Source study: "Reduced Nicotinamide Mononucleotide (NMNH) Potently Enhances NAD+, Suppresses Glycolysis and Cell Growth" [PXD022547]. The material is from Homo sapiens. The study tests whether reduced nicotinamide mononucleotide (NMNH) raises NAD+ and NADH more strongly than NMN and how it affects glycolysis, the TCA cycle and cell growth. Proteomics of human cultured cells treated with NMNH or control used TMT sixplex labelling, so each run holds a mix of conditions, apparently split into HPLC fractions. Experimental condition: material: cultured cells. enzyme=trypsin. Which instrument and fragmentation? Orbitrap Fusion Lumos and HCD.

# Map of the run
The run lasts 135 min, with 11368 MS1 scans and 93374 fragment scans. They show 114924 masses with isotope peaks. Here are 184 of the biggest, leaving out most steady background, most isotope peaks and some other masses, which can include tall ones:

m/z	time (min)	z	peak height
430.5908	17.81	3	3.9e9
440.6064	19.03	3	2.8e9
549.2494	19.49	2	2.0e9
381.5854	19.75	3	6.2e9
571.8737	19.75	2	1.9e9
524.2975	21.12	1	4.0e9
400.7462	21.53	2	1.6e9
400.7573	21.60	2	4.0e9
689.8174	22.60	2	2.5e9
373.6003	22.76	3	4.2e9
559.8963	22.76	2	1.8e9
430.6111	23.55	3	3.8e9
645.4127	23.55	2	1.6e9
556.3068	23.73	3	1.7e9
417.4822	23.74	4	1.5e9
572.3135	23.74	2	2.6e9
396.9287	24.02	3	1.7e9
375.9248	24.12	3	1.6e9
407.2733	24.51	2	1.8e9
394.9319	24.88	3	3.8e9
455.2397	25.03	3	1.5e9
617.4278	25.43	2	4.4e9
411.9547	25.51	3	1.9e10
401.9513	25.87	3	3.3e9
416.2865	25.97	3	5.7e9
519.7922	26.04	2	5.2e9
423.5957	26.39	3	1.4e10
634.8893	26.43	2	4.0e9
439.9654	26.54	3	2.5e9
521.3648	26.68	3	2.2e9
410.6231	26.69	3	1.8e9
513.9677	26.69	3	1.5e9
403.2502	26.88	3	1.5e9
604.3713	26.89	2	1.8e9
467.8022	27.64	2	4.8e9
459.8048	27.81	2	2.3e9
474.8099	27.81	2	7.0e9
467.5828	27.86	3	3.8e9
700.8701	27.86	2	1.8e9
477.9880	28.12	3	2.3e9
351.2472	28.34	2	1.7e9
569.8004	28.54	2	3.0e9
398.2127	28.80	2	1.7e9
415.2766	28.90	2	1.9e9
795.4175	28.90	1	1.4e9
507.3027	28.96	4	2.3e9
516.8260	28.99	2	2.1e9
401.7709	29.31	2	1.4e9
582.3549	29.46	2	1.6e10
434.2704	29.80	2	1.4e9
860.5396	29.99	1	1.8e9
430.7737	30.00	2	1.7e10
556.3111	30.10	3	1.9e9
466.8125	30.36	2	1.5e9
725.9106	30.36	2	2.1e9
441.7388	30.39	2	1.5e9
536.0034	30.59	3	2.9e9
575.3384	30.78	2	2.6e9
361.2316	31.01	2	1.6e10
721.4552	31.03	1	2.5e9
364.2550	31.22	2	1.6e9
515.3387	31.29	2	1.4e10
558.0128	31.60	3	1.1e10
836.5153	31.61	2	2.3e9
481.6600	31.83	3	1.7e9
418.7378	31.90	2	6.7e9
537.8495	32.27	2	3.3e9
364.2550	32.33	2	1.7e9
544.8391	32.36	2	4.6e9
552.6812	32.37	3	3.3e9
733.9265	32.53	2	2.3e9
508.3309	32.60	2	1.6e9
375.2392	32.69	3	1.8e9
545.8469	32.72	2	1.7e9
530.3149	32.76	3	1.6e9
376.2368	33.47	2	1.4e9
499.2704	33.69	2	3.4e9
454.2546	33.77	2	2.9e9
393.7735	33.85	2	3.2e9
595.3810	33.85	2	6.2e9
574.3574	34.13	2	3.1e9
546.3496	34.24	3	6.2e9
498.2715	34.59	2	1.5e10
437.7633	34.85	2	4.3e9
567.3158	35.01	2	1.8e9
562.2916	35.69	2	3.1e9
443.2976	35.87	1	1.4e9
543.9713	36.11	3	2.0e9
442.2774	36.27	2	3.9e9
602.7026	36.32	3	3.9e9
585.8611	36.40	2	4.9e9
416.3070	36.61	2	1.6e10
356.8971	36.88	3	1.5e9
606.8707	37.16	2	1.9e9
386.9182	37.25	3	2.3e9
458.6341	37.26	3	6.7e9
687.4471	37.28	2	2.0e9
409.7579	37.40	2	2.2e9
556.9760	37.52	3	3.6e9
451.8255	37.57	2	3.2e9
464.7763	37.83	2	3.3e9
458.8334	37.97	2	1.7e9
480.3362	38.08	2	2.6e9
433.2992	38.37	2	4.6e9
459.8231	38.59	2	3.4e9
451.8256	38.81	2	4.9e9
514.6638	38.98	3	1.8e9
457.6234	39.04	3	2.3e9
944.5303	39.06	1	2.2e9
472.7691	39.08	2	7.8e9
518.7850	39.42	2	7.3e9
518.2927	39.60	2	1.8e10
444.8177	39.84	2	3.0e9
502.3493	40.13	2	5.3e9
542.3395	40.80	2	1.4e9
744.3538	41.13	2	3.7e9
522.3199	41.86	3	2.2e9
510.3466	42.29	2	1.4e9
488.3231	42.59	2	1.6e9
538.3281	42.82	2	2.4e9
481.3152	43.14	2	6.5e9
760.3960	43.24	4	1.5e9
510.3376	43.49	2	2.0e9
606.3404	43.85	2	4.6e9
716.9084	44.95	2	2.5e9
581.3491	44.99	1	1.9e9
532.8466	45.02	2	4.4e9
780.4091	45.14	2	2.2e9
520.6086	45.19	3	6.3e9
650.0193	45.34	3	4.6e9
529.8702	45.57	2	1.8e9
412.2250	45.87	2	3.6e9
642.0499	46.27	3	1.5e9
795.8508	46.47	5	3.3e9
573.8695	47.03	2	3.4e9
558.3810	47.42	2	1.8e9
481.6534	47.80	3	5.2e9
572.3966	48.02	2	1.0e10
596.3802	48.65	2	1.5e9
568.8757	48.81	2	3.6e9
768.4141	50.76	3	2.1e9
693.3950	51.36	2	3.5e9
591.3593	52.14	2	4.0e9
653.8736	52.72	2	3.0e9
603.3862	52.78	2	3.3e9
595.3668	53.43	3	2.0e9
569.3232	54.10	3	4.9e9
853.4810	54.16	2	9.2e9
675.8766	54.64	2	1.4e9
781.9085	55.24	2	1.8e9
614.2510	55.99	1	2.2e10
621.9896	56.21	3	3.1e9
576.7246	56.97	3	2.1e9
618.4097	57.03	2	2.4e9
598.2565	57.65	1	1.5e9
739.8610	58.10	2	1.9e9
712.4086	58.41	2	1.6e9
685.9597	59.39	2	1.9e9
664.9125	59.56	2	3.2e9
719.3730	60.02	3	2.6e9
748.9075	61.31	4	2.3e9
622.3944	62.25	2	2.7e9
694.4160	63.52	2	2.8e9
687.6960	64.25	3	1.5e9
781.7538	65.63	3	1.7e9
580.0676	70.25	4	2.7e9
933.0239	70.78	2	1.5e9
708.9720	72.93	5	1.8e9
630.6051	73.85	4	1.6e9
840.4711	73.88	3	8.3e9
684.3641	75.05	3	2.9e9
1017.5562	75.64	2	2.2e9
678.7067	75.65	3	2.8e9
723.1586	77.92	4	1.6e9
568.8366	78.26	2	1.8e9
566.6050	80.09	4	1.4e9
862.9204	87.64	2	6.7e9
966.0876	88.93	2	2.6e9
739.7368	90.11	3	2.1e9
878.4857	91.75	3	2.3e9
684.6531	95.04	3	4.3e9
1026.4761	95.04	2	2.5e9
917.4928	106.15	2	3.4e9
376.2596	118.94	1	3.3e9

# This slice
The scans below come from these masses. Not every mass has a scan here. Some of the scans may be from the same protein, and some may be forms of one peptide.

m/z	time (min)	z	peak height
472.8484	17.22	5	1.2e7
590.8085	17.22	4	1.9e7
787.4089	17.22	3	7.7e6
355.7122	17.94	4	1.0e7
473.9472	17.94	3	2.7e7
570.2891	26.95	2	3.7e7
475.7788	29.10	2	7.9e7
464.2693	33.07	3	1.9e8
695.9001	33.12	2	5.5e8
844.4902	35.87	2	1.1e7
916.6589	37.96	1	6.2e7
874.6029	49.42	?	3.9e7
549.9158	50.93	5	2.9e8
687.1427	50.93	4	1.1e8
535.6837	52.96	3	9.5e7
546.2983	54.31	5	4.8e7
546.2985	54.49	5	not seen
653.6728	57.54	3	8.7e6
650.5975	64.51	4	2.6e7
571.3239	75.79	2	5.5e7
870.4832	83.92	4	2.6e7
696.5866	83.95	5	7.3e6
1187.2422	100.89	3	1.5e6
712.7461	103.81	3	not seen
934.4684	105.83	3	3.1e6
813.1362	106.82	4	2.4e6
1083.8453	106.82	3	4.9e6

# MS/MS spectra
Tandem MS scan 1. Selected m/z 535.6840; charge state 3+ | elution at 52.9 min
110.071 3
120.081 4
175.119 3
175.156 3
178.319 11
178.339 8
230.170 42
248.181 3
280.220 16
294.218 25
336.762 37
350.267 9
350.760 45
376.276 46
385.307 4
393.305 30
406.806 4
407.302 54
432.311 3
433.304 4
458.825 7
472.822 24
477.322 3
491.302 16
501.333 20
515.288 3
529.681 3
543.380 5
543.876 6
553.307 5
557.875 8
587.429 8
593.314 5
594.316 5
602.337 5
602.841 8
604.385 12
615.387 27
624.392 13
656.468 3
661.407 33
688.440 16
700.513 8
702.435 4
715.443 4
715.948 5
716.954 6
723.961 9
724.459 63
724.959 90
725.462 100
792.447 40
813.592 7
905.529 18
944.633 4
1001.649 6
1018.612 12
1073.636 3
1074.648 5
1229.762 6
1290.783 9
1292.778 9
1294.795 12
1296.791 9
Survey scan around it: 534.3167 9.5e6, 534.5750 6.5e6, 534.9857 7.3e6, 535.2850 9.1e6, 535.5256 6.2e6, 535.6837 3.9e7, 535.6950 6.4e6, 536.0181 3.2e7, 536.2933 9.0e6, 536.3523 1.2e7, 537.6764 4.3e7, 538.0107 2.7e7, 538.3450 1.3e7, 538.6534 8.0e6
Putative peptide: (tmt)-K(tmt)IIMGLDK(tmt)
Chance of being right: 0.99
Could also be: none in contention
Ions assigned: 407.302 (b3++) | 376.276 (y1) | 350.760 (b2++) | 230.170 (whole tag) | 792.447 (y5) | 661.407 (y4) | 615.387 (b7++) | 294.218 (b1++) | 472.822 (b4++) | 501.333 (b5++) | 905.529 (y6) | 491.302 (y2) | 1018.612 (y7) | 604.385 (y3) | 587.429 (b1) | 557.875 (b6++) | 700.513 (b2) | 813.592 (b3) | 1001.649 (b5) | 1229.762 (b7) | 944.633 (b4) | 529.681 (prec-H2O+++)

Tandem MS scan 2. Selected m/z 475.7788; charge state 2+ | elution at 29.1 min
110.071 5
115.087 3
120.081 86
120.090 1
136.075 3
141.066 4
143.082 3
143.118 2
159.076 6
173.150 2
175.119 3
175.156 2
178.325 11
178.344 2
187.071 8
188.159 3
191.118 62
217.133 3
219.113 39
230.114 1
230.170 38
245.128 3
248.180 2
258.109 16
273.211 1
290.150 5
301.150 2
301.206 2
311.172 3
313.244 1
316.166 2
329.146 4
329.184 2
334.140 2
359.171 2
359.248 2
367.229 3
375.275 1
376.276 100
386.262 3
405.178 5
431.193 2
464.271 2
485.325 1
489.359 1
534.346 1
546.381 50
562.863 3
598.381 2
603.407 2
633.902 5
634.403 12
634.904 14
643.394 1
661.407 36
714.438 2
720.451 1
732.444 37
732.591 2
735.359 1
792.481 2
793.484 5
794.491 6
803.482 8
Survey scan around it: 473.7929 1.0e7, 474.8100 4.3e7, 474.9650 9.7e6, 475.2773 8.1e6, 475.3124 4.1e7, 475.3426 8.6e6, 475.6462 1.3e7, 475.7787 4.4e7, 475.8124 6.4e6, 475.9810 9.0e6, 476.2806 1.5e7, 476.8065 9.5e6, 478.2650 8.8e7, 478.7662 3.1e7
Putative peptide: FAADAVK(tmt)
Chance of being right: 0.95
Could also be: none in contention
Ions assigned: 376.276 (y1) | 120.081 (imm. F) | 191.118 (a2) | 546.381 (y3) | 219.113 (b2) | 230.170 (whole tag) | 732.444 (y5) | 661.407 (y4) | 258.109 (internal AAD) | 803.482 (y6) | 187.071 (internal AD) | 159.076 (internal AD-CO) | 290.150 (b3) | 405.178 (b4) | 329.146 (internal AADA) | 115.087 (internal AA-CO) | 143.082 (internal AA) | 714.438 (y5-H2O) | 359.248 (y1-NH3) | 643.394 (y4-H2O)

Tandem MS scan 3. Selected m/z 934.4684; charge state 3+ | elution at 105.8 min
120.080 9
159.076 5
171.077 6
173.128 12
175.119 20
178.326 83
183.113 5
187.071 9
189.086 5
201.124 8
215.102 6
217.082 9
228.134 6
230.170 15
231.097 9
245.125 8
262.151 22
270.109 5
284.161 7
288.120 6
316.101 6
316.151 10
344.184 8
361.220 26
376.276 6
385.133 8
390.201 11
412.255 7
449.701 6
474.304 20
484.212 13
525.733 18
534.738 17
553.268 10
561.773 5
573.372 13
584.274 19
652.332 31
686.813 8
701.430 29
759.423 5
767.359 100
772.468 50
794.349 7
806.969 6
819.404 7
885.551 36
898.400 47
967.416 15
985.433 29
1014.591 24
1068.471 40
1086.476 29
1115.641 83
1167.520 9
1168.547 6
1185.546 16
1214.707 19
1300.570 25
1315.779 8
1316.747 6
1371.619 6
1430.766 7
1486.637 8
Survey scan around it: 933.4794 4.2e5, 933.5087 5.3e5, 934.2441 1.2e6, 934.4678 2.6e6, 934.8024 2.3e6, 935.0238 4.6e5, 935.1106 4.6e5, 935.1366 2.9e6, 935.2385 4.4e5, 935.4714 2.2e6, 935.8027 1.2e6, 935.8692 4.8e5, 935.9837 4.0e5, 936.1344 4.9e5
Putative peptide: (tmt)-C(cam)YVDMSTVDADTVTELAQVIVSR
Chance of being right: 0.99
Could also be: none in contention
Ions assigned: 767.359 (b4) | 1115.641 (y10) | 772.468 (y7) | 898.400 (b5) | 1068.471 (b7-H2O) | 885.551 (y8) | 652.332 (b3) | 701.430 (y6) | 985.433 (b6) | 1086.476 (b7) | 361.220 (y3) | 1300.570 (b9) | 1014.591 (y9) | 262.151 (y2) | 175.119 (y1) | 474.304 (y4) | 1214.707 (y11) | 1185.546 (b8) | 967.416 (b6-H2O) | 230.170 (whole tag) | 573.372 (y5) | 173.128 (internal TV-CO) | 390.201 (b1) | 553.268 (b2) | 316.151 (internal TVD) | 217.082 (internal DT) | 187.071 (internal DA) | 231.097 (internal TE) | 1486.637 (b11) | 344.184 (internal TEL) | 201.124 (internal TV) | 245.125 (y2-NH3) | 412.255 (internal LAQV) | 1371.619 (b10) | 215.102 (internal VD) | 171.077 (internal ST-H2O) | 228.134 (internal QV) | 288.120 (internal ADT) | 270.109 (internal ADT-H2O) | 183.113 (internal TV-H2O) | 189.086 (internal ST) | 159.076 (internal DA-CO)

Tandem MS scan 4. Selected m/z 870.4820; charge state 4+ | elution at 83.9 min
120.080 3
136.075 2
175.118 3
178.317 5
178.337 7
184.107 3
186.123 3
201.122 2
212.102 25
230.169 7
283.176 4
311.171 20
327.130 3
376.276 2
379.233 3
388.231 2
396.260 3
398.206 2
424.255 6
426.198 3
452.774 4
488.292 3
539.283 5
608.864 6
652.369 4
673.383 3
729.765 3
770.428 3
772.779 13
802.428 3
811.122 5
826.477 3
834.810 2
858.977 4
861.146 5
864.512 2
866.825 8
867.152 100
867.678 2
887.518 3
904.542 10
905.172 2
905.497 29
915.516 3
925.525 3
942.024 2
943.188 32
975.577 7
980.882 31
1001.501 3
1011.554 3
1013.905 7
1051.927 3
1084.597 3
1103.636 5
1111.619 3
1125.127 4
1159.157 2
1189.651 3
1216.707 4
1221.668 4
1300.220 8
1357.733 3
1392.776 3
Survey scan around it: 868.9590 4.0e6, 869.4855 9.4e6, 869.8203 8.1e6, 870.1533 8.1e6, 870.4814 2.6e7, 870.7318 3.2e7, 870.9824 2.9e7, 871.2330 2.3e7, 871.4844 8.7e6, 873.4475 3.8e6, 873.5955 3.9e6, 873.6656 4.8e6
Putative peptide: IDPNVLLDPADEK(tmt)LLEEEIQAPTSSK(tmt)R
Chance of being right: 0.99
Could also be: none in contention
Ions assigned: 867.152 (y19+++) | 943.188 (y21+++) | 980.882 (y22+++) | 905.497 (y20+++) | 212.102 (internal PN) | 311.171 (internal PNV) | 772.779 (y16+++) | 904.542 (y6) | 1300.220 (y19++) | 1013.905 (y23+++) | 975.577 (y7) | 230.169 (whole tag) | 608.864 (y9++) | 424.255 (internal PNVL) | 539.283 (b5) | 1103.636 (y8) | 811.122 (y17+++) | 652.369 (b6) | 1216.707 (y9) | 452.774 (y6++) | 858.977 (y13++) | 802.428 (y12++) | 426.198 (internal DPNV) | 184.107 (internal PN-CO) | 887.518 (y6-NH3) | 915.516 (y14++) | 729.765 (y15+++) | 488.292 (y7++) | 327.130 (internal DPN) | 673.383 (y10++) | 1357.733 (y20++) | 1051.927 (y24+++) | 175.118 (y1) | 770.428 (internal PADEK(tmt)) | 398.206 (internal QAPT) | 834.810 (y18+++) | 201.122 (a2)

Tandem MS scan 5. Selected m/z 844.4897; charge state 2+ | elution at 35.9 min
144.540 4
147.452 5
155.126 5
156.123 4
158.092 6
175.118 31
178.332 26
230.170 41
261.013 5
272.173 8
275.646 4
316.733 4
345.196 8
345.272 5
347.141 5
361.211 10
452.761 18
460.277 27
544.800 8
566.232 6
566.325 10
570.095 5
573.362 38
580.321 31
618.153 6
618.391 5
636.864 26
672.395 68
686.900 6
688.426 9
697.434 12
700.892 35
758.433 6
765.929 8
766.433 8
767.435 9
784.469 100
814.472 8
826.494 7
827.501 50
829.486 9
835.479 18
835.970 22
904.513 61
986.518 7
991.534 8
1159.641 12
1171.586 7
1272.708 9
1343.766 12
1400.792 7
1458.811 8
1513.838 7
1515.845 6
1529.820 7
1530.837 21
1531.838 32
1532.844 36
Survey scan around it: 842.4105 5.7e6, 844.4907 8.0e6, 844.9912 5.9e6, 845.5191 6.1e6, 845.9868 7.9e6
Putative peptide: (tmt)-DK(tmt)SDSPAIQLR
Chance of being right: 0.99
Could also be: none in contention
Ions assigned: 784.469 (y7) | 672.395 (y10++) | 904.513 (b4) | 230.170 (whole tag) | 700.892 (b9++) | 175.118 (y1) | 580.321 (b7++) | 636.864 (b8++) | 835.970 (prec-NH3++) | 835.479 (prec-H2O++) | 1159.641 (b7) | 1343.766 (y10) | 697.434 (y6) | 1272.708 (b8) | 767.435 (y7-NH3) | 991.534 (b5) | 345.196 (b1) | 544.800 (b6++) | 986.518 (y9) | 1513.838 (b10) | 1400.792 (b9) | 158.092 (y1-NH3)

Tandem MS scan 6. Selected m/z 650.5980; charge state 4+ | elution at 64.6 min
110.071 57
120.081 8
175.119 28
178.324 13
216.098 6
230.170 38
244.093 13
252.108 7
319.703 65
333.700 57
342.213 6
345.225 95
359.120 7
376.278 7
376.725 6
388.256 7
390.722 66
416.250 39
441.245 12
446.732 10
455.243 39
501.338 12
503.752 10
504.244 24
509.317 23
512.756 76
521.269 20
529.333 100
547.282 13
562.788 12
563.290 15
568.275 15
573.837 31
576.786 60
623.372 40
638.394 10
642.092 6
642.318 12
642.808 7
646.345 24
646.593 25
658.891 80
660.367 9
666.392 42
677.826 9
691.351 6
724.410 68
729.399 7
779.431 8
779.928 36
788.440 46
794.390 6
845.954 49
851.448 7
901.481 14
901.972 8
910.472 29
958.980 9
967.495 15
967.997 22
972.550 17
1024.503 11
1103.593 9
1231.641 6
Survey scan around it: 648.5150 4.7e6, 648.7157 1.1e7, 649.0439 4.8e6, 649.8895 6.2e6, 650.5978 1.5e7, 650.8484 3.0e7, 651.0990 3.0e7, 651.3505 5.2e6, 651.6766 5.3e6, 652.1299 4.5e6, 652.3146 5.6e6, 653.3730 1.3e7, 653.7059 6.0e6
Putative peptide: (tmt)-WLHNEDQMAVEK(tmt)LSDGIR
Chance of being right: 0.99
Could also be: none in contention
Ions assigned: 529.333 (b2) | 345.225 (y3) | 658.891 (y10++) | 512.756 (b6++) | 724.410 (y11++) | 390.722 (b4++) | 576.786 (b7++) | 110.071 (imm. H) | 333.700 (b3++) | 845.954 (y13++) | 788.440 (y12++) | 666.392 (b3) | 623.372 (y9++) | 416.250 (b1) | 455.243 (b5++) | 230.170 (whole tag) | 779.928 (y12-NH3++) | 573.837 (y8++) | 910.472 (y14++) | 175.119 (y1) | 646.593 (prec-NH3++++ isotope) | 504.244 (b6-NH3++) | 646.345 (prec-NH3++++) | 509.317 (y7++) | 967.997 (y15++ isotope) | 568.275 (b7-NH3++) | 967.495 (y15++) | 547.282 (y5) | 244.093 (internal NE) | 501.338 (a2) | 1024.503 (b6) | 638.394 (a3) | 446.732 (b5-NH3++) | 503.752 (b6-H2O++) | 660.367 (y6) | 958.980 (y15-NH3++) | 677.826 (b9++) | 779.431 (y12-H2O++) | 388.256 (a1) | 252.108 (internal HN) | 359.120 (internal NED) | 216.098 (internal NE-CO)

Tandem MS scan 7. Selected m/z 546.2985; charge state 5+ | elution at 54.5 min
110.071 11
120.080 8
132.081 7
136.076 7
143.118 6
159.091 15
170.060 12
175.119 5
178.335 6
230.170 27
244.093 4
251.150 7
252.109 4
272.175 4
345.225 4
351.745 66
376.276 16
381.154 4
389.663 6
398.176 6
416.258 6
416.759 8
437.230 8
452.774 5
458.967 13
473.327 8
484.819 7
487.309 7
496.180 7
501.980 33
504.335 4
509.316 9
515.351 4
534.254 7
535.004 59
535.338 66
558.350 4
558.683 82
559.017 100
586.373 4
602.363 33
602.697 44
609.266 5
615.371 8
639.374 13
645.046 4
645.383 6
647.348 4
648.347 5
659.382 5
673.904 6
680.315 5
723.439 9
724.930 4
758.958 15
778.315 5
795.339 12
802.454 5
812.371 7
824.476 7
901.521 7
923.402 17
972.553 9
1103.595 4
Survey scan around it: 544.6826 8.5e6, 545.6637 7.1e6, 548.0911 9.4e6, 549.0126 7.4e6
Putative peptide: WLHNEDQMAVEK(tmt)LSDGIRK(tmt)
Chance of being right: 0.99
Could also be: none in contention
Ions assigned: 559.017 (y11+++ isotope) | 558.683 (y11+++) | 351.745 (y4++) | 535.338 (y10+++ isotope) | 535.004 (y10+++) | 602.697 (y12+++ isotope) | 501.980 (y9+++) | 602.363 (y12+++) | 230.170 (whole tag) | 923.402 (b7) | 376.276 (y1) | 159.091 (imm. W) | 458.967 (y8+++) | 795.339 (b6) | 110.071 (imm. H) | 509.316 (y7++) | 437.230 (b3) | 496.180 (internal HNED) | 487.309 (internal EK(tmt)) | 251.150 (internal LH) | 389.663 (b6-NH3++) | 398.176 (b6++) | 645.383 (y13+++ isotope) | 452.774 (y6++) | 778.315 (b6-NH3) | 680.315 (b5) | 381.154 (internal HNE) | 244.093 (internal NE) | 252.109 (internal HN) | 645.046 (y13+++) | 515.351 (y2-NH3) | 272.175 (a2) | 586.373 (internal VEK(tmt))

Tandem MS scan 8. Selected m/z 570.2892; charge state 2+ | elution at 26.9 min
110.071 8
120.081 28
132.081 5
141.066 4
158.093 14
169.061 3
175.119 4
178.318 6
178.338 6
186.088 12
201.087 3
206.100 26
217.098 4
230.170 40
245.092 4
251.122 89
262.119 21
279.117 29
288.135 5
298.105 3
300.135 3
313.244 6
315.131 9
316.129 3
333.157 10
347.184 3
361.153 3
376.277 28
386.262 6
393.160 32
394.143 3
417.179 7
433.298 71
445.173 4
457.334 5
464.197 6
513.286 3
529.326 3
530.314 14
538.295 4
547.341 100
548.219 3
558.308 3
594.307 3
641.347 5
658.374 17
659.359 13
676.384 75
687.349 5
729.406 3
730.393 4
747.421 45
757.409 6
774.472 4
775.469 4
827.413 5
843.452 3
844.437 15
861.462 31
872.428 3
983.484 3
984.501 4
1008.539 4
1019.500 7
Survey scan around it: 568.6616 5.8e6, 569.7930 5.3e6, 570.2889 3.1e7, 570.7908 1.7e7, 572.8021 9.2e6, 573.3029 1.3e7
Putative peptide: MFNAENGK(tmt)
Chance of being right: 0.99
Could also be: none in contention
Ions assigned: 547.341 (y3) | 251.122 (a2) | 676.384 (y4) | 433.298 (y2) | 747.421 (y5) | 230.170 (whole tag) | 393.160 (b3) | 861.462 (y6) | 279.117 (b2) | 376.277 (y1) | 120.081 (imm. F) | 262.119 (internal FN) | 658.374 (y4-H2O) | 844.437 (y6-NH3) | 530.314 (y3-NH3) | 158.093 (internal NA-CO) | 659.359 (y4-NH3) | 186.088 (internal NA) | 333.157 (internal FNA) | 315.131 (internal NAE) | 464.197 (b4) | 1008.539 (y7) | 730.393 (y5-NH3) | 201.087 (internal AE) | 729.406 (y5-H2O) | 843.452 (y6-H2O)

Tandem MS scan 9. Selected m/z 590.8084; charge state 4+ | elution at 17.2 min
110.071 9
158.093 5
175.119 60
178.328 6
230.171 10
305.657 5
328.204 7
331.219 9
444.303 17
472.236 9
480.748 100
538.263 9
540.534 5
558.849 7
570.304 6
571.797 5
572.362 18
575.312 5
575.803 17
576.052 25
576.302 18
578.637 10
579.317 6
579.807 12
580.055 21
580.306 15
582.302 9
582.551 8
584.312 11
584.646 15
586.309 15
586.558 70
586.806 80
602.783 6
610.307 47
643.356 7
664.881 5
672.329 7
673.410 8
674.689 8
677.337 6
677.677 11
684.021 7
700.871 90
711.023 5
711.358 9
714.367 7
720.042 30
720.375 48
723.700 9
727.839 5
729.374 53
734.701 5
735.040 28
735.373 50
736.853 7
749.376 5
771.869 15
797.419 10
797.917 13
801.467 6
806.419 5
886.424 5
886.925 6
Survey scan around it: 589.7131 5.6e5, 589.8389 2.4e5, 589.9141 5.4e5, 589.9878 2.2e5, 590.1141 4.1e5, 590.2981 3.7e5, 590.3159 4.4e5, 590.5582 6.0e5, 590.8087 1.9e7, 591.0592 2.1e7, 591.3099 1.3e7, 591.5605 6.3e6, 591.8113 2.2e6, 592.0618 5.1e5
Putative peptide: (tmt)-TIQTQAQREDGHRPNSHR
Chance of being right: 0.99
Could also be: none in contention
Ions assigned: 480.748 (y8++) | 700.871 (b10++) | 586.806 (prec-NH3++++ isotope) | 586.558 (prec-NH3++++) | 175.119 (y1) | 720.375 (b11-H2O++) | 610.307 (y5) | 572.362 (b3) | 444.303 (b2) | 771.869 (y13-NH3++) | 586.309 (prec-H2O++++) | 584.646 (b13+++ isotope) | 797.917 (b12++) | 584.312 (b13+++) | 677.677 (y17+++ isotope) | 230.171 (whole tag) | 110.071 (imm. H) | 538.263 (y9++) | 331.219 (b1) | 472.236 (y8-NH3++) | 673.410 (b4) | 643.356 (b9++) | 602.783 (y10++) | 677.337 (y17+++) | 801.467 (b5) | 305.657 (y5++) | 749.376 (y6-NH3) | 158.093 (y1-NH3)

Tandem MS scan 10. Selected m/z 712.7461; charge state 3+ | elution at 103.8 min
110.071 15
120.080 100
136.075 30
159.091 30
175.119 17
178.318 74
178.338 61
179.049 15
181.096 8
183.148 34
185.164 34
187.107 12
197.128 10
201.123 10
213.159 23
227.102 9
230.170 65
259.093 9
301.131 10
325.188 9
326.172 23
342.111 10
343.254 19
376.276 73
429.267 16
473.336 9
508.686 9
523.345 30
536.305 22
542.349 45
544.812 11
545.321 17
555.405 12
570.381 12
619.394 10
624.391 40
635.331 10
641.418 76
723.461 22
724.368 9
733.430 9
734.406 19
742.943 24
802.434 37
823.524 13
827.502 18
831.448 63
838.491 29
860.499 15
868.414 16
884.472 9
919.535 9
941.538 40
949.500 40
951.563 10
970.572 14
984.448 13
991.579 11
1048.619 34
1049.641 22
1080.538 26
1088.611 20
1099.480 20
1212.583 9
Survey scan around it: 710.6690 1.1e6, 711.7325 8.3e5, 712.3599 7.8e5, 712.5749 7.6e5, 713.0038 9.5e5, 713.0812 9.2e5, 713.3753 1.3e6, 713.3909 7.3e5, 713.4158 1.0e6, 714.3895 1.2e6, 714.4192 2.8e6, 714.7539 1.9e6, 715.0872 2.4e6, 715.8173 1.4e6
Putative peptide: (tmt)-QALVWNFPIDVTFK(tmt)
Chance of being right: 0.99
Could also be: none in contention
Ions assigned: 120.080 (imm. F) | 641.418 (b4) | 376.276 (y1) | 230.170 (whole tag) | 542.349 (b3) | 624.391 (y3) | 941.538 (b6) | 1048.619 (y7) | 159.091 (imm. W) | 523.345 (y2) | 838.491 (y5) | 326.172 (internal PID) | 723.461 (y4) | 1088.611 (b7) | 827.502 (b5) | 429.267 (b2) | 951.563 (y6)

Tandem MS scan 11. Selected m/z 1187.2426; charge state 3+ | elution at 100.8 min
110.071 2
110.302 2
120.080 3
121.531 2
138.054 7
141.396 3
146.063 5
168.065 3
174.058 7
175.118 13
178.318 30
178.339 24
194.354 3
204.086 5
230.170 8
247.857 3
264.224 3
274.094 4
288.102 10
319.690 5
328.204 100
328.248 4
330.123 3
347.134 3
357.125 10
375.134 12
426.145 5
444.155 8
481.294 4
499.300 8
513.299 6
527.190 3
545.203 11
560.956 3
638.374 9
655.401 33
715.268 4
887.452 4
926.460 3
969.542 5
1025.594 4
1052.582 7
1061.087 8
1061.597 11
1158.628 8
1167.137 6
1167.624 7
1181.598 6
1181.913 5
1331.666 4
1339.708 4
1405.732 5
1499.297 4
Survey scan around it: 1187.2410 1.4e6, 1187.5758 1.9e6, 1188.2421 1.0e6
Putative peptide: (ac)-MNSSTSTMSEEPDALSVVNQLRDLAADPLNRR
Chance of being right: 0.90
Could also be: none in contention
Ions assigned: 328.204 (y5++) | 655.401 (y5) | 175.118 (y1) | 375.134 (b3) | 545.203 (b5-H2O) | 1061.597 (y19++ isotope) | 357.125 (b3-H2O) | 288.102 (b2) | 638.374 (y5-NH3) | 1158.628 (y21-NH3++) | 444.155 (b4-H2O) | 1061.087 (y19++) | 174.058 (b1) | 1052.582 (y19-NH3++) | 1167.137 (y21++) | 513.299 (y9++) | 319.690 (y5-NH3++) | 146.063 (a1) | 1339.708 (y24++) | 1025.594 (y9) | 347.134 (a3)

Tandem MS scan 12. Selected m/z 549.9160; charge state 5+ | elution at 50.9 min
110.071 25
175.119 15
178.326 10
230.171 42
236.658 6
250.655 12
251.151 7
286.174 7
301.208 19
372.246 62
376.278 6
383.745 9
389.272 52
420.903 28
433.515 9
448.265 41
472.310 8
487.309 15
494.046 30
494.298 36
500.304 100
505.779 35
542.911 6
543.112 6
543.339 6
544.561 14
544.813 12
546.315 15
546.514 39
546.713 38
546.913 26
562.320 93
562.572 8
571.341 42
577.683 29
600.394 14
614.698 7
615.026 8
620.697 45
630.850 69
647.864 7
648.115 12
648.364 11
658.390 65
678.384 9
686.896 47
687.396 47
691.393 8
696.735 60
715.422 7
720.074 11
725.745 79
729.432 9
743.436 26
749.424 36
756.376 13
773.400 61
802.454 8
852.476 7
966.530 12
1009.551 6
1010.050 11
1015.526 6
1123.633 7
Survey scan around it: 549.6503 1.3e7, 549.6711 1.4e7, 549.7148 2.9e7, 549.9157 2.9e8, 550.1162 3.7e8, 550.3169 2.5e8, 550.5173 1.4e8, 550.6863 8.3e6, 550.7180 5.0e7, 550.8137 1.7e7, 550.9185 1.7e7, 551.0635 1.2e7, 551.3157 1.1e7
Putative peptide: (tmt)-AAQASDLEK(tmt)IHLDEK(tmt)SFR
Chance of being right: 0.99
Could also be: none in contention
Ions assigned: 500.304 (b3) | 562.320 (y7++) | 725.745 (y14+++) | 630.850 (y8++) | 658.390 (y12+++) | 372.246 (b2) | 773.400 (b6) | 696.735 (y13+++) | 687.396 (y9++) | 686.896 (b9++) | 620.697 (y11+++) | 230.171 (whole tag) | 571.341 (b4) | 448.265 (y5++) | 546.514 (prec-NH3^5) | 546.713 (prec-NH3^5 isotope) | 749.424 (y15+++) | 505.779 (y6++) | 577.683 (y10+++) | 420.903 (y8+++) | 743.436 (b10++) | 546.913 (prec-NH3^5 2nd isotope) | 110.071 (imm. H) | 301.208 (b1) | 175.119 (y1) | 546.315 (prec-H2O^5) | 487.309 (internal EK(tmt)) | 600.394 (internal LEK(tmt)) | 756.376 (b6-NH3) | 383.745 (y4++) | 678.384 (b9-NH3++) | 472.310 (a3) | 715.422 (internal DLEK(tmt)) | 1123.633 (y7) | 251.151 (internal IH) | 1015.526 (b8)

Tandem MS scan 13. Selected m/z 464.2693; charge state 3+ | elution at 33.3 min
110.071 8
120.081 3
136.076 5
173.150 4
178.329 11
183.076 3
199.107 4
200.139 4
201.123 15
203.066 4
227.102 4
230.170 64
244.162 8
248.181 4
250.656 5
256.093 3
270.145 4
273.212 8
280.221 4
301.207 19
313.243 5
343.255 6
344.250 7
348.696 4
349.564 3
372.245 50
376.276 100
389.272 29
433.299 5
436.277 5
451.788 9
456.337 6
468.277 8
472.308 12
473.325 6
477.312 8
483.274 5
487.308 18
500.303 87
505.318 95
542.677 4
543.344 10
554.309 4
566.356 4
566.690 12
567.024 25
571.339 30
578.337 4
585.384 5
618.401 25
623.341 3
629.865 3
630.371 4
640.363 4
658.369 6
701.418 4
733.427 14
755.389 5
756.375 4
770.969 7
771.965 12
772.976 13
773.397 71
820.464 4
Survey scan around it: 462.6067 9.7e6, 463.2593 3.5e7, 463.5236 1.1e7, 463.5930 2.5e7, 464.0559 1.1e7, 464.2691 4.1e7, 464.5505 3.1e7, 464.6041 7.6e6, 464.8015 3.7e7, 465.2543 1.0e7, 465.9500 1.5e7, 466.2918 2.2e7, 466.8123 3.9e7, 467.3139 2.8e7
Against scan 12, this peptide measures about 1354.76 Da lighter. Recurring here: that scan's b1, b2, b3, b4 and b6.
Putative peptide: (tmt)-AAQASDLEK(tmt)
Chance of being right: 0.99
Could also be: none in contention
Ions assigned: 376.276 (y1) | 505.318 (y2) | 500.303 (b3) | 773.397 (b6) | 230.170 (whole tag) | 372.245 (b2) | 571.339 (b4) | 618.401 (y3) | 301.207 (b1) | 487.308 (y2-H2O) | 733.427 (y4) | 472.308 (a3) | 543.344 (a4) | 273.212 (a1) | 344.250 (a2) | 658.369 (b5) | 755.389 (b6-H2O) | 483.274 (b3-NH3) | 640.363 (b5-H2O) | 554.309 (b4-NH3) | 756.375 (b6-NH3) | 203.066 (internal SD) | 820.464 (y5)

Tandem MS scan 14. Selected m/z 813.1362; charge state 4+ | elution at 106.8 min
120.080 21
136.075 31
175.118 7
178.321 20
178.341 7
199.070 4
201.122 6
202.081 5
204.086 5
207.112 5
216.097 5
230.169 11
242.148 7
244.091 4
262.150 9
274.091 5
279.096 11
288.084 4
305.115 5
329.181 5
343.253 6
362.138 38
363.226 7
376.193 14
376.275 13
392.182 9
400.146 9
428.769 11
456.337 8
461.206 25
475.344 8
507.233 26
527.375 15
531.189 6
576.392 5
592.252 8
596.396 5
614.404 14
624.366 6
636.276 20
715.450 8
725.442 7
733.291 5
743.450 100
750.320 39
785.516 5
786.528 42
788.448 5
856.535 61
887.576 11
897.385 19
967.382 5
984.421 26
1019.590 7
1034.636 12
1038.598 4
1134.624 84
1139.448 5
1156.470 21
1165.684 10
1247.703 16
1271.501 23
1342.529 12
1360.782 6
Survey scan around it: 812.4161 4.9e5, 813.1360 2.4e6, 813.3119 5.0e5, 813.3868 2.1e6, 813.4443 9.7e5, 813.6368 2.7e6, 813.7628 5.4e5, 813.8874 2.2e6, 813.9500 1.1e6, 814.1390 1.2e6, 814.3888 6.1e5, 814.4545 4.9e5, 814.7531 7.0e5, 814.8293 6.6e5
Putative peptide: (tmt)-LLASEIYDILQSSNMADGDSFNEMNSR
Chance of being right: 0.99
Could also be: none in contention
Ions assigned: 743.450 (b5) | 1134.624 (b8) | 856.535 (b6) | 750.320 (y6) | 136.075 (imm. Y) | 984.421 (y8) | 507.233 (y4) | 1271.501 (y11) | 1156.470 (y10) | 120.080 (imm. F) | 636.276 (y5) | 897.385 (y7) | 1247.703 (b9) | 527.375 (b3) | 376.193 (y3) | 614.404 (b4) | 1342.529 (y12) | 230.169 (whole tag) | 279.096 (internal YD) | 262.150 (y2) | 392.182 (internal IYD) | 456.337 (b2) | 715.450 (a5) | 175.118 (y1) | 725.442 (b5-H2O) | 242.148 (internal LQ) | 1019.590 (b7) | 1360.782 (b10) | 343.253 (b1) | 596.396 (b4-H2O) | 733.291 (y6-NH3) | 1139.448 (y10-NH3) | 329.181 (internal LQS) | 202.081 (internal SN) | 216.097 (internal QS) | 967.382 (y8-NH3) | 244.091 (internal NE) | 288.084 (internal DGD)

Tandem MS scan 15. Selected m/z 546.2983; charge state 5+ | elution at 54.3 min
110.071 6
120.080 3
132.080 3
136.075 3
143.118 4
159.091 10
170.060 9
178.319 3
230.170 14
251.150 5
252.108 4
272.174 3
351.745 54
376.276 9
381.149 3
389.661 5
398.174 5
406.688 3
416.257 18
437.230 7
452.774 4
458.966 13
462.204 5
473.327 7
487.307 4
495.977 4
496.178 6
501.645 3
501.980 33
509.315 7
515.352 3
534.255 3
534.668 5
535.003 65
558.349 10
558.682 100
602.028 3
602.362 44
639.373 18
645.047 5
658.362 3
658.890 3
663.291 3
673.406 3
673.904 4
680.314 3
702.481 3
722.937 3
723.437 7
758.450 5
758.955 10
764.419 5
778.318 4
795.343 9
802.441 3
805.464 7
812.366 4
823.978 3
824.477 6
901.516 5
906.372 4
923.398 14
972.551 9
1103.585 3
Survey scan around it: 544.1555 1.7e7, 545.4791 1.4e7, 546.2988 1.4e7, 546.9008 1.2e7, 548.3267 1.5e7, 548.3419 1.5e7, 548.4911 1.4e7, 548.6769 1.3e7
Same precursor as scan 7 and at about the same time. The peaks in common include that scan's y6++, y7++, y8+++, y9+++, y10+++, y11+++, y12+++ and y13+++.
Putative peptide: WLHNEDQMAVEK(tmt)LSDGIRK(tmt)
Chance of being right: 0.99
Could also be: none in contention
Ions assigned: 558.682 (y11+++) | 535.003 (y10+++) | 351.745 (y4++) | 602.362 (y12+++) | 501.980 (y9+++) | 230.170 (whole tag) | 923.398 (b7) | 458.966 (y8+++) | 159.091 (imm. W) | 795.343 (b6) | 376.276 (y1) | 437.230 (b3) | 509.315 (y7++) | 110.071 (imm. H) | 496.178 (internal HNED) | 645.047 (y13+++) | 389.661 (b6-NH3++) | 398.174 (b6++) | 251.150 (internal LH) | 462.204 (b7++) | 764.419 (y16+++) | 906.372 (b7-NH3) | 487.307 (internal EK(tmt)) | 452.774 (y6++) | 778.318 (b6-NH3) | 252.108 (internal HN) | 680.314 (b5) | 515.352 (y2-NH3) | 673.406 (internal K(tmt)LSD) | 663.291 (b5-NH3) | 381.149 (internal HNE) | 272.174 (a2) | 702.481 (y4)

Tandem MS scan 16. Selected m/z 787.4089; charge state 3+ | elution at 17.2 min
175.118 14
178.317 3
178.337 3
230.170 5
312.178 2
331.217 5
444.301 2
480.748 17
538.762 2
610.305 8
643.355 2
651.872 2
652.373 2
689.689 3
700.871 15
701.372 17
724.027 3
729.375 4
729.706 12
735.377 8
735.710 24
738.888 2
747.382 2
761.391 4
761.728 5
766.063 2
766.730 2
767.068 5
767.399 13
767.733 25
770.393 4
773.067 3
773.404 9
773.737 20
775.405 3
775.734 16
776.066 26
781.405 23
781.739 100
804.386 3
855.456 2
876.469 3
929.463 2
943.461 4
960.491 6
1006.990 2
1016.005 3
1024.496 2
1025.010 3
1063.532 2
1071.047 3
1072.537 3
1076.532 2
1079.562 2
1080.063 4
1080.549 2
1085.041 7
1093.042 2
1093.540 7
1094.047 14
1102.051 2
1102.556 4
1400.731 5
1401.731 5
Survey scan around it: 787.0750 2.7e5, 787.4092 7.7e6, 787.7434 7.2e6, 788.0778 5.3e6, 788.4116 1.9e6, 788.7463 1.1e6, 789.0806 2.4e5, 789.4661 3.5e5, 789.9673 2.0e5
The same neutral mass as scan 9, in a different charge state and at about the same time. The peaks in common include that scan's b1, b2, b9++, b10++, y1, y5 and y8++.
Putative peptide: (tmt)-TIQTQAQREDGHRPNSHR
Chance of being right: 0.85
Could also be: something else (confidence 0.15)
Ions assigned: 781.739 (prec-NH3+++) | 781.405 (prec-H2O+++) | 701.372 (b10++ isotope) | 480.748 (y8++) | 700.871 (b10++) | 1094.047 (b17++ isotope) | 175.118 (y1) | 610.305 (y5) | 1085.041 (b17-NH3++) | 1093.540 (b17++) | 960.491 (y8) | 1401.731 (b10 isotope) | 1400.731 (b10) | 230.170 (whole tag) | 331.217 (b1) | 729.375 (b11++) | 943.461 (y8-NH3) | 1016.005 (b16-H2O++) | 1025.010 (b16++) | 444.301 (b2) | 1006.990 (y17-NH3++) | 312.178 (y2) | 643.355 (b9++)

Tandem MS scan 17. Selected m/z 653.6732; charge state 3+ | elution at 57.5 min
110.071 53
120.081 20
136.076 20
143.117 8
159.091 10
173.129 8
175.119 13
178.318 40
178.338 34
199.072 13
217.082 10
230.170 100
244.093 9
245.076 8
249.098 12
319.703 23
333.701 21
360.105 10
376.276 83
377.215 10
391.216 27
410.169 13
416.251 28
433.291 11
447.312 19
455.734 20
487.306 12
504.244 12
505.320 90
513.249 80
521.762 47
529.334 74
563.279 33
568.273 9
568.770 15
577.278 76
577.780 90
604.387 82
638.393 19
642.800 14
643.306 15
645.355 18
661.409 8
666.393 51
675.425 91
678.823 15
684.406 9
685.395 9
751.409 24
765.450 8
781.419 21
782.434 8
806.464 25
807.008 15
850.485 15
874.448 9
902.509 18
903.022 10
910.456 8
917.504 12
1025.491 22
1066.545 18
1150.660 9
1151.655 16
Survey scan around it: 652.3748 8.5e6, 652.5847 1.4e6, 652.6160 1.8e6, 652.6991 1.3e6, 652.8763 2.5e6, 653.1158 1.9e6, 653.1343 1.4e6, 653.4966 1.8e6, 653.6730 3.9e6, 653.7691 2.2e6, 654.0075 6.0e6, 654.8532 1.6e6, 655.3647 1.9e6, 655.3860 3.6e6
Compared with scan 6, the neutral mass is about 640.37 Da lighter. Recurring here: scan 6's b1, b2, b3 and b3++.
Putative peptide: (tmt)-WLHN(deam)EDQMAVEK(tmt)
Chance of being right: 0.99
Could also be: none in contention
Ions assigned: 230.170 (whole tag) | 675.425 (y4) | 505.320 (y2) | 577.780 (b7++ isotope) | 376.276 (y1) | 604.387 (y3) | 513.249 (b6++) | 577.278 (b7++) | 529.334 (b2) | 110.071 (imm. H) | 666.393 (b3) | 416.251 (b1) | 391.216 (b4++) | 806.464 (y5) | 1025.491 (b6) | 781.419 (b4) | 333.701 (b3++) | 455.734 (b5++) | 638.393 (a3) | 643.306 (b8++ isotope) | 568.770 (b7-NH3++) | 642.800 (b8++) | 917.504 (y6-NH3) | 504.244 (b6-H2O++) | 487.306 (y2-H2O) | 360.105 (internal N(deam)ED) | 217.082 (internal N(deam)E-CO) | 159.091 (imm. W) | 568.273 (b7-H2O++) | 244.093 (internal DQ) | 245.076 (internal N(deam)E) | 910.456 (b5)

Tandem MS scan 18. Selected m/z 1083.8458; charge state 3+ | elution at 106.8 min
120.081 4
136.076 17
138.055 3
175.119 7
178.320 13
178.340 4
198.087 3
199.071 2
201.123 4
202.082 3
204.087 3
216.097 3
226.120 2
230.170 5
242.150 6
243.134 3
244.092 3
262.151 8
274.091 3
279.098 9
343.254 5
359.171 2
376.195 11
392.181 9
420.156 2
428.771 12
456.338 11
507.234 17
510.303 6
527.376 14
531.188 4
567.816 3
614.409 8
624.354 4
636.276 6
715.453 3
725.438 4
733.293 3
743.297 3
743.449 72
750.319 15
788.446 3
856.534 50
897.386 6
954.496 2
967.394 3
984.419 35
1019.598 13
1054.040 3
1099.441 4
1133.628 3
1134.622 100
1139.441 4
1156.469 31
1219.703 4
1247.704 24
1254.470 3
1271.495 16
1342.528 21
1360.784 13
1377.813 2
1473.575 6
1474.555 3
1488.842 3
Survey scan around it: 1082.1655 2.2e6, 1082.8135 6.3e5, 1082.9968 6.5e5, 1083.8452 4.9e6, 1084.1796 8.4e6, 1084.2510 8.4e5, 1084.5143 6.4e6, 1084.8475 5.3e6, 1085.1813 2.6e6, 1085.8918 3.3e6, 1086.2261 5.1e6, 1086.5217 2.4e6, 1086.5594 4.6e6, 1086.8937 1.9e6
Same neutral mass as scan 14, in a different charge state and at about the same time. Shared peaks include scan 14's y4, y5, y6, y7, y8, y10, y11 and y12.
Putative peptide: (tmt)-LLASEIYDILQSSNMADGDSFNEMNSR
Chance of being right: 0.99
Could also be: none in contention
Ions assigned: 1134.622 (b8) | 743.449 (b5) | 856.534 (b6) | 984.419 (y8) | 1156.469 (y10) | 1247.704 (b9) | 1342.528 (y12) | 136.076 (imm. Y) | 507.234 (y4) | 1271.495 (y11) | 750.319 (y6) | 527.376 (b3) | 1019.598 (b7) | 1360.784 (b10) | 456.338 (b2) | 376.195 (y3) | 392.181 (internal IYD) | 279.098 (internal YD) | 262.151 (y2) | 614.409 (b4) | 175.119 (y1) | 636.276 (y5) | 242.150 (internal LQ) | 1473.575 (y13) | 897.386 (y7) | 230.170 (whole tag) | 343.254 (b1) | 1139.441 (y10-NH3) | 1099.441 (y9) | 725.438 (b5-H2O) | 120.081 (imm. F) | 243.134 (internal EI) | 715.453 (a5) | 198.087 (internal QS-H2O) | 216.097 (internal QS) | 1254.470 (y11-NH3) | 202.082 (internal SN) | 244.092 (internal NE) | 733.293 (y6-NH3) | 1488.842 (b11) | 967.394 (y8-NH3) | 420.156 (internal SSNM) | 359.171 (y3-NH3)

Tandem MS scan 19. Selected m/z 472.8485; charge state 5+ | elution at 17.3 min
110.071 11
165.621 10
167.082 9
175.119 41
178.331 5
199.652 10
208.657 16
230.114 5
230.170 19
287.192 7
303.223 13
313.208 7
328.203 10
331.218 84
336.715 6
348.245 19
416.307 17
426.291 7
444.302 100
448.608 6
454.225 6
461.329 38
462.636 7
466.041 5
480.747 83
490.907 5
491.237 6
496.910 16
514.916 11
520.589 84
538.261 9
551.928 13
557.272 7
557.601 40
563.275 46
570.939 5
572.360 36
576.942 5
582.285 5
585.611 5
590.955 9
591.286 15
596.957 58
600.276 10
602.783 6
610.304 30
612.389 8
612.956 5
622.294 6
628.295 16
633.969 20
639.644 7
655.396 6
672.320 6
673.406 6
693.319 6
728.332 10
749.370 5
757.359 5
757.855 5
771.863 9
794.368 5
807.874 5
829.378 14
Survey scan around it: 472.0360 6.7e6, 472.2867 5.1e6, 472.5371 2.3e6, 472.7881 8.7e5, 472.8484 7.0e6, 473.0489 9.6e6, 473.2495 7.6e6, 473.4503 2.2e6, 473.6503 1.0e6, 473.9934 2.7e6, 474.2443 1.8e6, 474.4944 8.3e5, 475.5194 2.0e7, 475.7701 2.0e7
The same neutral mass as scan 16, in a different charge state and at about the same time. Recurring here: that scan's b1, b2, y1, y5 and y8++.
Putative peptide: (tmt)-TIQTQAQREDGHRPNSHR
Chance of being right: 0.99
Could also be: none in contention
Ions assigned: 444.302 (b2) | 520.589 (y13+++) | 331.218 (b1) | 480.747 (y8++) | 596.957 (y15+++) | 563.275 (y14+++) | 175.119 (y1) | 572.360 (b3) | 610.304 (y5) | 230.170 (whole tag) | 416.307 (a2) | 496.910 (y12+++) | 303.223 (a1) | 110.071 (imm. H) | 771.863 (y13-NH3++) | 538.261 (y9++) | 426.291 (b2-H2O) | 639.644 (y16+++) | 454.225 (y11+++) | 655.396 (b4-H2O) | 602.783 (y10++) | 672.320 (y11-NH3++) | 673.406 (b4) | 230.114 (internal QT)

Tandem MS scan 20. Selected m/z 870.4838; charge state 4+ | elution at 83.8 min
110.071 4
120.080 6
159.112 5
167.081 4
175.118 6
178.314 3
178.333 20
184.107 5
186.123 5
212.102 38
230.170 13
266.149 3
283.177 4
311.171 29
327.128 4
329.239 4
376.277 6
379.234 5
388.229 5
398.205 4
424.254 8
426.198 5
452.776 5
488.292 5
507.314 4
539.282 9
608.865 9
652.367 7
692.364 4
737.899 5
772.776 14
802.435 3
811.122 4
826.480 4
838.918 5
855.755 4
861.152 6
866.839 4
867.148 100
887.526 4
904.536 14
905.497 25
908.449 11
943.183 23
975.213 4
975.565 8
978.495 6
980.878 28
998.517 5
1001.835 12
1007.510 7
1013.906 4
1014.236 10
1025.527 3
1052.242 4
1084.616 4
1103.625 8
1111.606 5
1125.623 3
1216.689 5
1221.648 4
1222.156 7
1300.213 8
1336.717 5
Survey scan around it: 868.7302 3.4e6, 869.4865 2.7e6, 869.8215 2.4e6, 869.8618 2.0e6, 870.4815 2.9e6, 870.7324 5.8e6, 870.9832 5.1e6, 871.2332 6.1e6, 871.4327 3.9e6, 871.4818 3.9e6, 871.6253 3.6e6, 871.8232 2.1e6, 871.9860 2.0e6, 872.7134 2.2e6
The same precursor as scan 4 and at about the same time. The peaks in common include scan 4's y16+++, y17+++, y19++, y19+++, y20+++, y21+++, y22+++ and y23+++.
Putative peptide: IDPNVLLDPADEK(tmt)LLEEEIQAPTSSK(tmt)R
Chance of being right: 0.99
Could also be: none in contention
Ions assigned: 867.148 (y19+++) | 212.102 (internal PN) | 311.171 (internal PNV) | 980.878 (y22+++) | 905.497 (y20+++) | 943.183 (y21+++) | 772.776 (y16+++) | 904.536 (y6) | 230.170 (whole tag) | 1014.236 (y23+++ isotope) | 539.282 (b5) | 608.865 (y9++) | 1300.213 (y19++) | 424.254 (internal PNVL) | 975.565 (y7) | 1103.625 (y8) | 652.367 (b6) | 175.118 (y1) | 452.776 (y6++) | 737.899 (y11++) | 488.292 (y7++) | 1336.717 (b22++) | 426.198 (internal DPNV) | 184.107 (internal PN-CO) | 1013.906 (y23+++) | 811.122 (y17+++) | 327.128 (internal DPN) | 887.526 (y6-NH3) | 398.205 (internal QAPT) | 802.435 (y12++)

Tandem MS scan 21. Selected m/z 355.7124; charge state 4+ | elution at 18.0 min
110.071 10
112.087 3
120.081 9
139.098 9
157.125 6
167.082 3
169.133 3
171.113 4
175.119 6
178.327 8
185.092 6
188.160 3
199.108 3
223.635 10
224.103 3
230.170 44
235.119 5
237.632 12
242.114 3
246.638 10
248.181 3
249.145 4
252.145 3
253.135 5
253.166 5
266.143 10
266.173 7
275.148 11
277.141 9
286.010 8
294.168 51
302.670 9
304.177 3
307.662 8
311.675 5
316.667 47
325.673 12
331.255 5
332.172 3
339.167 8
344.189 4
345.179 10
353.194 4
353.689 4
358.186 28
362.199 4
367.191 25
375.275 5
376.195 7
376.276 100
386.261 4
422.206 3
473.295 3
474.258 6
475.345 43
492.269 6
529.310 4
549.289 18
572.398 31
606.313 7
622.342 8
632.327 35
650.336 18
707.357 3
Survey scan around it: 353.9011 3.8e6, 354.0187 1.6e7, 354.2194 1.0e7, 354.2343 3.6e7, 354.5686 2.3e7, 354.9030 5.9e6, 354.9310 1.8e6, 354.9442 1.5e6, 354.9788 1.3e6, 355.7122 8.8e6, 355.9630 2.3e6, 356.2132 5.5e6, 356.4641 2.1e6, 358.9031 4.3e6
Putative peptide: RHPTGTTPPVK(tmt)
Chance of being right: 0.99
Could also be: none in contention
Ions assigned: 376.276 (y1) | 294.168 (b2) | 316.667 (b6-H2O++) | 230.170 (whole tag) | 475.345 (y2) | 632.327 (b6-H2O) | 572.398 (y3) | 367.191 (b7-H2O++) | 549.289 (b5) | 650.336 (b6) | 325.673 (b6++) | 237.632 (b4-H2O++) | 275.148 (b5++) | 110.071 (imm. H) | 246.638 (b4++) | 266.143 (b5-H2O++) | 277.141 (b2-NH3) | 622.342 (a6) | 376.195 (b7++) | 266.173 (a2) | 474.258 (b4-H2O) | 492.269 (b4) | 235.119 (internal HP) | 171.113 (internal PT-CO) | 112.087 (imm. R-NH3) | 199.108 (internal PT)

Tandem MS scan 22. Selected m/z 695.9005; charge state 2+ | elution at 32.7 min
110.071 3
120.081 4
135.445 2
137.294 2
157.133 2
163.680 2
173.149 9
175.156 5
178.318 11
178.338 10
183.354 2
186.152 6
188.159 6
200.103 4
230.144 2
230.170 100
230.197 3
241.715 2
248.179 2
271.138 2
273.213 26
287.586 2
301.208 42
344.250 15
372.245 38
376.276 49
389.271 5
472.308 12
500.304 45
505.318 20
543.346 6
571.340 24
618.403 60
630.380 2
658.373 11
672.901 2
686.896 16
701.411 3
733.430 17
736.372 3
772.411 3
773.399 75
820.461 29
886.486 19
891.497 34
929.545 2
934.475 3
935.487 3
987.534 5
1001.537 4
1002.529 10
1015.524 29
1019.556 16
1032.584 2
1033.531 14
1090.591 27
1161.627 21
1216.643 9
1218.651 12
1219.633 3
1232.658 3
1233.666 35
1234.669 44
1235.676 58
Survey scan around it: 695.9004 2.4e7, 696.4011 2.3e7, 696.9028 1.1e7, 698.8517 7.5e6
The same neutral mass as scan 13, at another charge. The peaks in common include that scan's b4, b5, b6, y1, y2, y3, y4 and y5.
Putative peptide: (tmt)-AAQASDLEK(tmt)
Chance of being right: 0.99
Could also be: none in contention
Ions assigned: 230.170 (whole tag) | 773.399 (b6) | 618.403 (y3) | 376.276 (y1) | 500.304 (b3) | 301.208 (b1) | 372.245 (b2) | 891.497 (y6) | 820.461 (y5) | 1015.524 (b8) | 1090.591 (y8) | 273.213 (a1) | 571.340 (b4) | 505.318 (y2) | 886.486 (b7) | 733.430 (y4) | 1019.556 (y7) | 686.896 (prec-H2O++) | 344.250 (a2) | 472.308 (a3) | 658.373 (b5) | 1002.529 (y7-NH3) | 543.346 (a4) | 987.534 (a8) | 200.103 (internal AQ) | 1001.537 (y7-H2O) | 630.380 (a5) | 271.138 (internal AQA)

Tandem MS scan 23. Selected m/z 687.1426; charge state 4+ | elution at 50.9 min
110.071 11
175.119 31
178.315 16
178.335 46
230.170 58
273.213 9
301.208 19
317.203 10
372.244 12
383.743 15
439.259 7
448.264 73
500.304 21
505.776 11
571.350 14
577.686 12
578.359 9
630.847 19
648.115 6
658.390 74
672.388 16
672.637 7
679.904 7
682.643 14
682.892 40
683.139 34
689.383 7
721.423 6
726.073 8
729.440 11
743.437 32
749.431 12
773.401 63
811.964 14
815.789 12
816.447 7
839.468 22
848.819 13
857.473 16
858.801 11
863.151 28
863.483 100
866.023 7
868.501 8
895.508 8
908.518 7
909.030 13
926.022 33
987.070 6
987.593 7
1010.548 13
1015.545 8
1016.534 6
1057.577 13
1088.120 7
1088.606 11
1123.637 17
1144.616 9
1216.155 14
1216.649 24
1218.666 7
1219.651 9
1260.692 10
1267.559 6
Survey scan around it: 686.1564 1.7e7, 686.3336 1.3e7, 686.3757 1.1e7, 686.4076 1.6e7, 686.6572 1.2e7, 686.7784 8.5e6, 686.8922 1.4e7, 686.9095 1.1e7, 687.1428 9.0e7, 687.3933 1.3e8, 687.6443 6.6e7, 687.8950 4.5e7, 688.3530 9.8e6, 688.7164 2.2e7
Same neutral mass as scan 12, at another charge and at about the same time. Shared peaks include scan 12's y4++, y5++, y6++, y7, y8++, y10+++, y12+++ and y15+++.
Putative peptide: (tmt)-AAQASDLEK(tmt)IHLDEK(tmt)SFR
Chance of being right: 0.99
Could also be: none in contention
Ions assigned: 658.390 (y12+++) | 448.264 (y5++) | 773.401 (b6) | 230.170 (whole tag) | 682.892 (prec-NH3++++) | 683.139 (prec-NH3++++ isotope) | 926.022 (b13++) | 743.437 (b10++) | 175.119 (y1) | 500.304 (b3) | 301.208 (b1) | 630.847 (y8++) | 1123.637 (y7) | 383.743 (y4++) | 811.964 (b11++) | 571.350 (b4) | 682.643 (prec-H2O++++) | 1010.548 (y6) | 749.431 (y15+++) | 577.686 (y10+++) | 815.789 (y17+++) | 372.244 (b2) | 505.776 (y6++) | 110.071 (imm. H) | 1260.692 (y8) | 273.213 (a1) | 895.508 (y5) | 868.501 (b12++) | 866.023 (y10++) | 439.259 (y5-H2O++) | 1088.120 (y14++) | 987.070 (y12++)

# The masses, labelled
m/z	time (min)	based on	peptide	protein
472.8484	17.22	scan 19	(tmt)-TIQTQAQREDGHRPNSHR	PAF1
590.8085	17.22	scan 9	(tmt)-TIQTQAQREDGHRPNSHR	PAF1
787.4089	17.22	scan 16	(tmt)-TIQTQAQREDGHRPNSHR	PAF1
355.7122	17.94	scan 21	RHPTGTTPPVK(tmt)	SIN3A
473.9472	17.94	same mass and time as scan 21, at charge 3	RHPTGTTPPVK(tmt)	SIN3A
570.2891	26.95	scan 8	MFNAENGK(tmt)	TALDO1
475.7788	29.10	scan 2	FAADAVK(tmt)	TALDO1
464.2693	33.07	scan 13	(tmt)-AAQASDLEK(tmt)	TALDO1
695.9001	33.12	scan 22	(tmt)-AAQASDLEK(tmt)	TALDO1
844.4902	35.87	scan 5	(tmt)-DK(tmt)SDSPAIQLR	SIN3A
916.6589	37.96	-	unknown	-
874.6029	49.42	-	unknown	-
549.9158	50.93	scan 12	(tmt)-AAQASDLEK(tmt)IHLDEK(tmt)SFR	TALDO1
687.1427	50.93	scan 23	(tmt)-AAQASDLEK(tmt)IHLDEK(tmt)SFR	TALDO1
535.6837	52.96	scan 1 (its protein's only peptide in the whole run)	(tmt)-K(tmt)IIMGLDK(tmt)	NCBP2 (rests on one peptide)
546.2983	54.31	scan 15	WLHNEDQMAVEK(tmt)LSDGIRK(tmt)	TALDO1
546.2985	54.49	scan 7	WLHNEDQMAVEK(tmt)LSDGIRK(tmt)	TALDO1
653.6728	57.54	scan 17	(tmt)-WLHN(deam)EDQMAVEK(tmt)	TALDO1
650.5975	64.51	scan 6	(tmt)-WLHNEDQMAVEK(tmt)LSDGIR	TALDO1
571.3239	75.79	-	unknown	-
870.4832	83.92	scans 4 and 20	IDPNVLLDPADEK(tmt)LLEEEIQAPTSSK(tmt)R	PAF1
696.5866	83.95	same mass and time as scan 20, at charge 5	IDPNVLLDPADEK(tmt)LLEEEIQAPTSSK(tmt)R	PAF1
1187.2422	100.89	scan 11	(ac)-MNSSTSTMSEEPDALSVVNQLRDLAADPLNRR	ARMC1
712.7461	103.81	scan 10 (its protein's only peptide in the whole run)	(tmt)-QALVWNFPIDVTFK(tmt)	B9D1 (rests on one peptide)
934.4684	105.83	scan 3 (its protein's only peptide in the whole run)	(tmt)-C(cam)YVDMSTVDADTVTELAQVIVSR	GLYR1 (rests on one peptide)
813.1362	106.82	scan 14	(tmt)-LLASEIYDILQSSNMADGDSFNEMNSR	ARMC1
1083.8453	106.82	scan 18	(tmt)-LLASEIYDILQSSNMADGDSFNEMNSR	ARMC1

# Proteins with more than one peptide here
- Scans 2, 6, 7, 8, 12, 13, 15, 17, 22 and 23: 7 peptides of Transaldolase (TALDO1, P37837). These scans cover residues 278-321 and 330-337 of its 337 residues.
- Scans 4, 9, 16, 19 and 20: 2 peptides of RNA polymerase II-associated factor 1 homolog (PAF1, Q8N7H5). These scans cover residues 4-21 and 94-120 of its 531 residues.
- Scans 5 and 21: 2 peptides of Paired amphipathic helix protein Sin3a (SIN3A, Q96ST3). These scans cover residues 429-439 and 936-946 of its 1273 residues.
- Scans 11, 14 and 18: 2 peptides of Armadillo repeat-containing protein 1 (ARMC1, Q9NVT9). These scans cover residues 1-32 and 101-127 of its 282 residues.